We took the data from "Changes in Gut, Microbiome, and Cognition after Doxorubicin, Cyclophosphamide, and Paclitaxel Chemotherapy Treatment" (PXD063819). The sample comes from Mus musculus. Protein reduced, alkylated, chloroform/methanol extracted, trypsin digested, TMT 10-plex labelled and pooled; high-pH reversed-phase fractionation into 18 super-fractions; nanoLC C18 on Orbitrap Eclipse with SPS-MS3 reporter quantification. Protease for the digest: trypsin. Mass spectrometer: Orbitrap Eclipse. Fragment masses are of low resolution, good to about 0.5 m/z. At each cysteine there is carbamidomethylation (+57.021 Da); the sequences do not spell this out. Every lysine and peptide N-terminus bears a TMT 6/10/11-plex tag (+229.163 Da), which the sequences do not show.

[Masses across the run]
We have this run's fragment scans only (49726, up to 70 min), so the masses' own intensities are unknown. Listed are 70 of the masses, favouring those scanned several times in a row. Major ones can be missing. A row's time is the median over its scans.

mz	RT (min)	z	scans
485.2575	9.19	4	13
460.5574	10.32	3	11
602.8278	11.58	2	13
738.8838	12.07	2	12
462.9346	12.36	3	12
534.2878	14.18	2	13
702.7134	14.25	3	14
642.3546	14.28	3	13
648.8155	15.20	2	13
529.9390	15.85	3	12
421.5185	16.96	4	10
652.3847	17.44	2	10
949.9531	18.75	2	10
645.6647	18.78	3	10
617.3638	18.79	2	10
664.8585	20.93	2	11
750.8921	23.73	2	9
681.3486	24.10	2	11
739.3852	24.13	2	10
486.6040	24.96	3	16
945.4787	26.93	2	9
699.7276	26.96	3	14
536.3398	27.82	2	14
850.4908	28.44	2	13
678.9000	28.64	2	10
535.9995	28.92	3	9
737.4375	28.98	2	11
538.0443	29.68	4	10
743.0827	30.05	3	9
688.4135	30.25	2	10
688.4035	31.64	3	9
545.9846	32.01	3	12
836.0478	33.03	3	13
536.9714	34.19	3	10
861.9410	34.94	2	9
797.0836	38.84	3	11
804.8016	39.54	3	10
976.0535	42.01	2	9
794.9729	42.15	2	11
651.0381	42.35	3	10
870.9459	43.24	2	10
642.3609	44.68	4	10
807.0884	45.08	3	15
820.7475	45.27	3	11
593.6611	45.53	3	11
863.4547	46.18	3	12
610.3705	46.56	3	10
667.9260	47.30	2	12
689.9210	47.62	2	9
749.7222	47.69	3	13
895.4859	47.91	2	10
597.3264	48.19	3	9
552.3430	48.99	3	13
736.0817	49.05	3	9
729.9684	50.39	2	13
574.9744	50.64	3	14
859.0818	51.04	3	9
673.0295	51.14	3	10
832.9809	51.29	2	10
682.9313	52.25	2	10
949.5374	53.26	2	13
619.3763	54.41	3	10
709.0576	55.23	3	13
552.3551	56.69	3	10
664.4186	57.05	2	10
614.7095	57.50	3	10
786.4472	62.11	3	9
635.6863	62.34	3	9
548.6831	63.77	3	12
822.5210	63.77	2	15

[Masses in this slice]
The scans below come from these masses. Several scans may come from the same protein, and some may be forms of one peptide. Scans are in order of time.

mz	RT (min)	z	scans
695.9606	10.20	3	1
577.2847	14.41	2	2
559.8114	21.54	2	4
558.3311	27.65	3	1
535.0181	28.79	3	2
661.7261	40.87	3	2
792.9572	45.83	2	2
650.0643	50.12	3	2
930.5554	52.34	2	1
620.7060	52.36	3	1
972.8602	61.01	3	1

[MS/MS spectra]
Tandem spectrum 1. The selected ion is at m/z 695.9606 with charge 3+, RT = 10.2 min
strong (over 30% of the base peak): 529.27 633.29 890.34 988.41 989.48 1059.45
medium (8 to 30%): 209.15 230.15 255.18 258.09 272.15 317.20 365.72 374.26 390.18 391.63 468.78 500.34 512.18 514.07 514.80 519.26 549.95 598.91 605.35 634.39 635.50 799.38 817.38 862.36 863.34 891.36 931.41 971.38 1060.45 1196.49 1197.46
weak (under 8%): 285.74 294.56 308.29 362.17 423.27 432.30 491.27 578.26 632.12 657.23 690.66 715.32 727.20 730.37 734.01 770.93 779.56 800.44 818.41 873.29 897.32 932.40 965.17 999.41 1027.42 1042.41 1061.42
Suggested sequence: CENPCHAGNCQPCPR
Estimated probability: 99%
Protein: Nuclear transcription factor, X-box binding-like 1 (Nfxl1, E9Q8I7)
Annotated peaks:
mz,ion
272.15,y2
432.30,y3
529.27,y4
657.23,y5
817.38,y6
931.41,y7
988.41,y8
1059.45,y9
1196.49,y10
598.91,y10 2+
727.20,y12 2+
390.18,b1
519.26,b2
633.29,b3
317.20,b3 2+
730.37,b4
365.72,b4 2+
890.34,b5
1027.42,b6
549.95,b7 2+
578.26,b8 2+
715.32,b10 2+
779.56,b11 2+
255.18,y2-NH3
512.18,y4-NH3
799.38,y6-H2O
971.38,y8-NH3
1042.41,y9-NH3
873.29,b5-NH3
362.17,a1
491.27,a2
605.35,a3
862.36,a5
999.41,a6
634.39,b3 M+1
800.44,y6-H2O M+1
818.41,y6 M+1
891.36,b5 M+1
932.40,y7 M+1
989.48,y8 M+1
1060.45,y9 M+1
1197.46,y10 M+1

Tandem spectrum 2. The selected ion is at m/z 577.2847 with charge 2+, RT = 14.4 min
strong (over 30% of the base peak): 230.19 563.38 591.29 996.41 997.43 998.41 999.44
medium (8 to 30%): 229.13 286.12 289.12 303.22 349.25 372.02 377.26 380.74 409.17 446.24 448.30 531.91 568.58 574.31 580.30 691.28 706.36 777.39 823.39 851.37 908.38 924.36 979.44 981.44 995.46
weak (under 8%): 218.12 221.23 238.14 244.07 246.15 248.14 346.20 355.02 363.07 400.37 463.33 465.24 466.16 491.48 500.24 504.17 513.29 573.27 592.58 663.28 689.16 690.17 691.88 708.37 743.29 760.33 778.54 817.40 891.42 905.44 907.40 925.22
Suggested sequence: FADQCGAR
Estimated probability: 99%
Protein: Solute carrier family 22 member 18 (Slc22a18, A0A0R4J0P7)
Annotated peaks:
mz,ion
246.15,y2
303.22,y3
463.33,y4
591.29,y5
706.36,y6
777.39,y7
377.26,b1
448.30,b2
563.38,b3
691.28,b4
851.37,b5
908.38,b6
979.44,b7
229.13,y2-NH3
286.12,y3-NH3
446.24,y4-NH3
573.27,y5-H2O
574.31,y5-NH3
760.33,y7-NH3
891.42,b6-NH3
349.25,a1
823.39,a5
568.58,parent-H2O 2+
778.54,y7 M+1

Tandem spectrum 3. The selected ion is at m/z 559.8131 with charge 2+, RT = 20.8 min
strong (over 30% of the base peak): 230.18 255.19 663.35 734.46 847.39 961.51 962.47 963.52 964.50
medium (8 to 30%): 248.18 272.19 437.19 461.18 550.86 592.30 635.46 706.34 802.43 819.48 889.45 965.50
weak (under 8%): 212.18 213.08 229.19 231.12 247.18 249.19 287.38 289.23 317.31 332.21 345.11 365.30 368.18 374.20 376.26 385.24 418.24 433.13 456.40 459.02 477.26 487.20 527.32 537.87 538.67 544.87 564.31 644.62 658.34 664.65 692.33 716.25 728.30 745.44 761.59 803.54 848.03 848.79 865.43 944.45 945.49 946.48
Suggested sequence: SGSMAALPR
Estimated probability: 99%
Protein: Solute carrier family 22 member 18 (Slc22a18, A0A0R4J0P7)
Annotated peaks:
mz,ion
272.19,y2
385.24,y3
456.40,y4
527.32,y5
658.34,y6
745.44,y7
802.43,y8
317.31,b1
374.20,b2
461.18,b3
592.30,b4
663.35,b5
734.46,b6
847.39,b7
944.45,b8
255.19,y2-NH3
289.23,a1
564.31,a4
706.34,a6
819.48,a7
550.86,parent-H2O 2+
803.54,y8 M+1

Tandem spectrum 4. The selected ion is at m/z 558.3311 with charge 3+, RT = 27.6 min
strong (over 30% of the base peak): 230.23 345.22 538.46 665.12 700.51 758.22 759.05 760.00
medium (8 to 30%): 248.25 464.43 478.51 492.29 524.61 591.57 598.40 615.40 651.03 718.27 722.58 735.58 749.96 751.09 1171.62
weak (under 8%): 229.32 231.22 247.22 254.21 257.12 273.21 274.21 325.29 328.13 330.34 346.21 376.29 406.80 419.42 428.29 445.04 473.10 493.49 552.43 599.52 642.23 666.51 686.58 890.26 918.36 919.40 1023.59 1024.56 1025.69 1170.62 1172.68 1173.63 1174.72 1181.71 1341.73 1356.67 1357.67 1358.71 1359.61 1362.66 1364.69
Suggested sequence: DFPEKPGVAVR
Estimated probability: 99%
Protein: Transmembrane protease serine 4 (Tmprss4, Q8VCA5)
Annotated peaks:
mz,ion
598.40,y6
478.51,y7 2+
1181.71,y9
591.57,y9 2+
492.29,b2
718.27,b4
538.46,b5 2+
615.40,b7 2+
700.51,b9 2+
749.96,b10 2+
464.43,a2
345.22,y3 or b1
665.12,y10 2+ or b8 2+
599.52,y6 M+1

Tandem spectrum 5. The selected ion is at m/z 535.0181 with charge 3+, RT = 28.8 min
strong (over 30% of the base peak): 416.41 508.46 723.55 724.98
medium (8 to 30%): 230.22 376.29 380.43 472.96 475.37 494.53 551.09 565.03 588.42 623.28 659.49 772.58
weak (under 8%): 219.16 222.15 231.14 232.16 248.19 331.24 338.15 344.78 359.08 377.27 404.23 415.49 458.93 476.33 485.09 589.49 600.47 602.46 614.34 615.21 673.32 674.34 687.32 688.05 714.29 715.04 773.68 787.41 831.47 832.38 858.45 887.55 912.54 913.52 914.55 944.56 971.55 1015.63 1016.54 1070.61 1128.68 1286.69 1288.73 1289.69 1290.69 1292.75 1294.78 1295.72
Suggested sequence: EKDIALVK
Estimated probability: 99%
Protein: Transmembrane protease serine 4 (Tmprss4, Q8VCA5)
Annotated peaks:
mz,ion
376.29,y1
475.37,y2
588.42,y3
659.49,y4
772.58,y5
887.55,y6
623.28,y7 2+
831.47,b3
416.41,b3 2+
944.56,b4
472.96,b4 2+
1015.63,b5
508.46,b5 2+
1128.68,b6
565.03,b6 2+
331.24,a1
377.27,y1 M+1
476.33,y2 M+1
589.49,y3 M+1
773.68,y5 M+1
832.38,b3 M+1
1016.54,b5 M+1

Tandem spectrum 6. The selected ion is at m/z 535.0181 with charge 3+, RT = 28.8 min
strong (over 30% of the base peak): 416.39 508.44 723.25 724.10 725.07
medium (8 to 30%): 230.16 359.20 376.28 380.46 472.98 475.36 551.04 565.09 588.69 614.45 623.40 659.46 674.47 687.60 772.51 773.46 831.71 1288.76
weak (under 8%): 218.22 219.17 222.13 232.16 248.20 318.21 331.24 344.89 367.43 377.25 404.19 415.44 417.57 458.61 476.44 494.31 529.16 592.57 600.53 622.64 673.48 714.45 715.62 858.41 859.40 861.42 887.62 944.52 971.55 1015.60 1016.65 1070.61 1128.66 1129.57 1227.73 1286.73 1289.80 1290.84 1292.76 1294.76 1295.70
The same precursor as scan 5 and at about the same time. The peaks in common include scan 5's b6, b6 2+, y1, y2, y4, y5, y6 and y7 2+.
Suggested sequence: EKDIALVK
Estimated probability: 99%
Protein: Transmembrane protease serine 4 (Tmprss4, Q8VCA5)
Annotated peaks:
mz,ion
376.28,y1
475.36,y2
659.46,y4
772.51,y5
887.62,y6
623.40,y7 2+
359.20,b1
416.39,b3 2+
944.52,b4
472.98,b4 2+
1015.60,b5
508.44,b5 2+
1128.66,b6
565.09,b6 2+
1227.73,b7
331.24,a1
377.25,y1 M+1
476.44,y2 M+1
773.46,y5 M+1
1016.65,b5 M+1
1129.57,b6 M+1

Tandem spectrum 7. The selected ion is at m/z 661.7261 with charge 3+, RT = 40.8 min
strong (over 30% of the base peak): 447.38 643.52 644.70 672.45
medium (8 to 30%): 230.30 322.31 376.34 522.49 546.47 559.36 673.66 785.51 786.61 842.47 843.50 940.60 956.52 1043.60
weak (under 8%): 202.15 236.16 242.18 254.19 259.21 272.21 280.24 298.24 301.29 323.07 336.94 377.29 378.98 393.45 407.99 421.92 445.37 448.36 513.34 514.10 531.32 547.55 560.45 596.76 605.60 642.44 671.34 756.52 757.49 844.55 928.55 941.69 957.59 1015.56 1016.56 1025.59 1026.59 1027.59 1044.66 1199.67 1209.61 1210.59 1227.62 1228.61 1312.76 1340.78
Suggested sequence: AGSNILGNSPSLPVAK
Estimated probability: 99%
Protein: Transmembrane protease serine 4 (Tmprss4, Q8VCA5)
Annotated peaks:
mz,ion
376.34,y1
447.38,y2
546.47,y3
643.52,y4
322.31,y4 2+
756.52,y5
378.98,y5 2+
940.60,y7
301.29,b1
445.37,b3
559.36,b4
672.45,b5
785.51,b6
842.47,b7
956.52,b8
1043.60,b9
522.49,b9 2+
1227.62,b11
1340.78,b12
1025.59,b9-H2O
513.34,b9-H2O 2+
1209.61,b11-H2O
531.32,a4
757.49,a6
377.29,y1 M+1
448.36,y2 M+1
547.55,y3 M+1
560.45,b4 M+1
644.70,y4 M+1
786.61,b6 M+1
843.50,b7 M+1
941.69,y7 M+1
957.59,b8 M+1
1044.66,b9 M+1
1210.59,b11-H2O M+1
1228.61,b11 M+1

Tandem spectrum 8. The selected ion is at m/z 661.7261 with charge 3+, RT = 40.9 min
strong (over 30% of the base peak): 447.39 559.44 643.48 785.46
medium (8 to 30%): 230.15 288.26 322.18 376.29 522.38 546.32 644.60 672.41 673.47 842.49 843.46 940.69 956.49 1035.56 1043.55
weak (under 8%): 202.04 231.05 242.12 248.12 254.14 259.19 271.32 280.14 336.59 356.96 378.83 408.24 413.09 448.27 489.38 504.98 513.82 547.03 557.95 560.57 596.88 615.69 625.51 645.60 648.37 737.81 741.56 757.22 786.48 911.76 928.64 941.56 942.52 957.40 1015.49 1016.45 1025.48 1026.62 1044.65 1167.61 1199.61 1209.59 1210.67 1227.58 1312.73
The same precursor as scan 7 and at about the same time. Recurring here: scan 7's b11, y1, y2, y3, y4, y4 2+, y5 2+ and y7.
Suggested sequence: AGSNILGNSPSLPVAK
Estimated probability: 99%
Protein: Transmembrane protease serine 4 (Tmprss4, Q8VCA5)
Annotated peaks:
mz,ion
376.29,y1
447.39,y2
546.32,y3
643.48,y4
322.18,y4 2+
378.83,y5 2+
940.69,y7
559.44,b4
672.41,b5
785.46,b6
842.49,b7
956.49,b8
1043.55,b9
522.38,b9 2+
1227.58,b11
625.51,y4-H2O
1210.67,b11-NH3
448.27,y2 M+1
560.57,b4 M+1
644.60,y4 M+1
673.47,b5 M+1
786.48,b6 M+1
941.56,y7 M+1
957.40,b8 M+1
1044.65,b9 M+1

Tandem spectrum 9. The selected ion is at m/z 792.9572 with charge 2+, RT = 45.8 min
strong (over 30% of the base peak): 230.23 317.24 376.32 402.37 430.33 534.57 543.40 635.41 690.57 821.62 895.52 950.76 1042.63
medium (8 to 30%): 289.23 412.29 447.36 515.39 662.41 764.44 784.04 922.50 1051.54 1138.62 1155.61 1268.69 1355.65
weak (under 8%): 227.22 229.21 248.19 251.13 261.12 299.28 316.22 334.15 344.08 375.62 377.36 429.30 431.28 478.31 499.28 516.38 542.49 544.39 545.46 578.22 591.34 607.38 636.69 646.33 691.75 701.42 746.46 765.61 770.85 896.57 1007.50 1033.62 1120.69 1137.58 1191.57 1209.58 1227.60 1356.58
Suggested sequence: SLLFMETSAK
Estimated probability: 99%
Protein: Ras-related protein Rab-5C (Rab5c, P35278) (or a close relative)
Annotated peaks:
mz,ion
376.32,y1
447.36,y2
534.57,y3
635.41,y4
764.44,y5
895.52,y6
1042.63,y7
1155.61,y8
1268.69,y9
317.24,b1
430.33,b2
543.40,b3
690.57,b4
821.62,b5
1051.54,b7
1138.62,b8
1209.58,b9
429.30,y2-H2O
746.46,y5-H2O
1137.58,y8-H2O
412.29,b2-H2O
1033.62,b7-H2O
1120.69,b8-H2O
1191.57,b9-H2O
289.23,a1
402.37,a2
515.39,a3
662.41,a4
922.50,a6
784.04,parent-H2O 2+
377.36,y1 M+1
431.28,b2 M+1
544.39,b3 M+1
691.75,b4 M+1
765.61,y5 M+1
896.57,y6 M+1

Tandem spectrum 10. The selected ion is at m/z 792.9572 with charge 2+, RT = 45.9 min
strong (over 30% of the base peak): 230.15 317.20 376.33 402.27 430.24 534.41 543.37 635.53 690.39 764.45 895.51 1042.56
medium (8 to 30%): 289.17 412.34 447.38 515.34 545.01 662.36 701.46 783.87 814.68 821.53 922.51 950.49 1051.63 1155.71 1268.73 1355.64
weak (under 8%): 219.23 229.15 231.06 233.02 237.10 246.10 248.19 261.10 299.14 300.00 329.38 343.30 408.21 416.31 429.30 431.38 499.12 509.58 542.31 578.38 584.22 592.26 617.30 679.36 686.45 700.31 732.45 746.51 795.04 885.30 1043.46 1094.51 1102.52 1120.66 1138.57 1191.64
The same precursor as scan 9 and at about the same time. Shared peaks include scan 9's y2, y3, y4, y5, y6, y7, y8 and y9.
Suggested sequence: SLLFMETSAK
Estimated probability: 99%
Protein: Ras-related protein Rab-5C (Rab5c, P35278) (or a close relative)
Annotated peaks:
mz,ion
376.33,y1
447.38,y2
534.41,y3
635.53,y4
764.45,y5
895.51,y6
1042.56,y7
1155.71,y8
578.38,y8 2+
1268.73,y9
317.20,b1
430.24,b2
543.37,b3
690.39,b4
821.53,b5
950.49,b6
1051.63,b7
429.30,y2-H2O
746.51,y5-H2O
412.34,b2-H2O
1120.66,b8-H2O
1191.64,b9-H2O
289.17,a1
402.27,a2
515.34,a3
662.36,a4
922.51,a6
783.87,parent-H2O 2+
431.38,b2 M+1
1043.46,y7 M+1

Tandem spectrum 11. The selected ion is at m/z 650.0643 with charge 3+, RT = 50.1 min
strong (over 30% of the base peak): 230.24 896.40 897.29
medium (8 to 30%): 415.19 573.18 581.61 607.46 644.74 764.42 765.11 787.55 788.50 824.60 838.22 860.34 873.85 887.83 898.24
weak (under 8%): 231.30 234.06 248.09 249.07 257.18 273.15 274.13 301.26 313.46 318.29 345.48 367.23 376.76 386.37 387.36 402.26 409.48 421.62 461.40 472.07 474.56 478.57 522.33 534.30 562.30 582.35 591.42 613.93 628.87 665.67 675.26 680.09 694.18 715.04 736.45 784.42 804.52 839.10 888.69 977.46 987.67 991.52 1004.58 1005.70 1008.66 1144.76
Suggested sequence: ANFLEKPVLGFVR
Estimated probability: 99%
Protein: Band 3 anion transport protein (Slc4a1, P04919)
Annotated peaks:
mz,ion
274.13,y2
591.42,y5
787.55,y7
1144.76,y8
573.18,y8 2+
694.18,y10 2+
824.60,y12 2+
301.26,b1
415.19,b2
562.30,b3
804.52,b5
581.61,b6 2+
764.42,b10 2+
838.22,b11 2+
887.83,b12 2+
257.18,y2-NH3
273.15,a1
387.36,a2
534.30,a3
788.50,y7 M+1

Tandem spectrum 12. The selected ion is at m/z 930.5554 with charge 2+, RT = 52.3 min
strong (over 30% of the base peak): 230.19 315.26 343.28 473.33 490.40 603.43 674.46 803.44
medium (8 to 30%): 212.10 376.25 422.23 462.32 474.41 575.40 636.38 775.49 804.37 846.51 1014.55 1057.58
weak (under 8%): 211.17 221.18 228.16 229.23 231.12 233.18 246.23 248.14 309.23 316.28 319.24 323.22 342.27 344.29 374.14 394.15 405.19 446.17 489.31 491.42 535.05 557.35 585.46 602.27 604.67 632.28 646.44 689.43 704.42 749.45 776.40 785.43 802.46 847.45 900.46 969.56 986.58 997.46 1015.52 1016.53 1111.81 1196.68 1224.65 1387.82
Suggested sequence: IFIAEPNPLYPK
Estimated probability: 99%
Protein: Transmembrane protease serine 4 (Tmprss4, Q8VCA5)
Annotated peaks:
mz,ion
376.25,y1
473.33,y2
636.38,y3
749.45,y4
846.51,y5
1057.58,y7
343.28,b1
490.40,b2
603.43,b3
674.46,b4
803.44,b5
900.46,b6
1014.55,b7
1224.65,b9
1387.82,b10
585.46,b3-H2O
785.43,b5-H2O
997.46,b7-NH3
315.26,a1
462.32,a2
575.40,a3
646.44,a4
775.49,a5
986.58,a7
1196.68,a9
474.41,y2 M+1
491.42,b2 M+1
804.37,b5 M+1
847.45,y5 M+1
1015.52,b7 M+1

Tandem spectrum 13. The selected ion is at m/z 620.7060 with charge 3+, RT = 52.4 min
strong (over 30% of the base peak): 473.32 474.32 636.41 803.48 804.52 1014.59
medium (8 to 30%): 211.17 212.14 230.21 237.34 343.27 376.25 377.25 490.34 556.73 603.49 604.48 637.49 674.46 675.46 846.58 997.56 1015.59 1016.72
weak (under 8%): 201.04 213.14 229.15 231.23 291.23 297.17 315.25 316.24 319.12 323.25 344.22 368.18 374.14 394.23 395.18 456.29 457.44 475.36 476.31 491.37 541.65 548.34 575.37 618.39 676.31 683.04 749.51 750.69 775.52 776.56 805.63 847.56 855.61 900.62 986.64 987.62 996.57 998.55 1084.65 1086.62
Same neutral mass as scan 12, at another charge and at about the same time. Recurring here: that scan's b5, b6, b7, y1, y2, y3, y4 and y5.
Suggested sequence: IFIAEPNPLYPK
Estimated probability: 99%
Protein: Transmembrane protease serine 4 (Tmprss4, Q8VCA5)
Annotated peaks:
mz,ion
376.25,y1
473.32,y2
237.34,y2 2+
636.41,y3
749.51,y4
846.58,y5
343.27,b1
490.34,b2
603.49,b3
674.46,b4
803.48,b5
900.62,b6
1014.59,b7
556.73,b8 2+
456.29,y2-NH3
618.39,y3-H2O
996.57,b7-H2O
997.56,b7-NH3
315.25,a1
575.37,a3
775.52,a5
377.25,y1 M+1
474.32,y2 M+1
491.37,b2 M+1
604.48,b3 M+1
637.49,y3 M+1
675.46,b4 M+1
750.69,y4 M+1
804.52,b5 M+1
847.56,y5 M+1
998.55,b7-NH3 M+1
1015.59,b7 M+1

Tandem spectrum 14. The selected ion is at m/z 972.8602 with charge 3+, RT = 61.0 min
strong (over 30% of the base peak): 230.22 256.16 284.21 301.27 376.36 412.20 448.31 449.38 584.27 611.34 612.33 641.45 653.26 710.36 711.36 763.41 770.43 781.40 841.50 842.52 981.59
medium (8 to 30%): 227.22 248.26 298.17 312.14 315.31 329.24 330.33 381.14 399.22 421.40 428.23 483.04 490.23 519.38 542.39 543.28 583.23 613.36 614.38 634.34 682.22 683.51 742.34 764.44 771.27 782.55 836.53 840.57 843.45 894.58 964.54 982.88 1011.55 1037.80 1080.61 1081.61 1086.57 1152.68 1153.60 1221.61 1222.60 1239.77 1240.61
Suggested sequence: VVGGVEAPVDSWPWQVSIQYNK
Estimated probability: 99%
Protein: Transmembrane protease serine 4 (Tmprss4, Q8VCA5)
Annotated peaks:
mz,ion
376.36,y1
490.23,y2
653.26,y3
781.40,y4
894.58,y5
981.59,y6
1080.61,y7
329.24,b1
428.23,b2
542.39,b4
641.45,b5
770.43,b6
841.50,b7
1152.68,b10
1239.77,b11
763.41,y4-H2O
964.54,y6-NH3
611.34,b11-H2O 2+
301.27,a1
543.28,b4 M+1
771.27,b6 M+1
782.55,y4 M+1
842.52,b7 M+1
1153.60,b10 M+1
1240.61,b11 M+1

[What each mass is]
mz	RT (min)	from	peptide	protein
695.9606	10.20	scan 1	CENPCHAGNCQPCPR	Nfxl1
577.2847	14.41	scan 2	FADQCGAR	Slc22a18
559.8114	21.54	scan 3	SGSMAALPR	Slc22a18
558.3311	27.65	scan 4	DFPEKPGVAVR	Tmprss4
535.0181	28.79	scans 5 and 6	EKDIALVK	Tmprss4
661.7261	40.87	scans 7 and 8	AGSNILGNSPSLPVAK	Tmprss4
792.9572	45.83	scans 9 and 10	SLLFMETSAK	Rab5c (or a close relative)
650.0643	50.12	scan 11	ANFLEKPVLGFVR	Slc4a1
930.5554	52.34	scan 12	IFIAEPNPLYPK	Tmprss4
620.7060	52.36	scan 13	IFIAEPNPLYPK	Tmprss4
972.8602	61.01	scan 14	VVGGVEAPVDSWPWQVSIQYNK	Tmprss4

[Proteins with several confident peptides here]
- Scans 2 and 3: 2 peptides of Solute carrier family 22 member 18 (Slc22a18, A0A0R4J0P7). These scans cover residues 2-10 and 70-77 of its 410 residues.
- Scans 4, 5, 6, 7, 8, 12, 13 and 14: 5 peptides of Transmembrane protease serine 4 (Tmprss4, Q8VCA5). These scans cover residues 93-103, 203-224 and 258-293 of its 435 residues.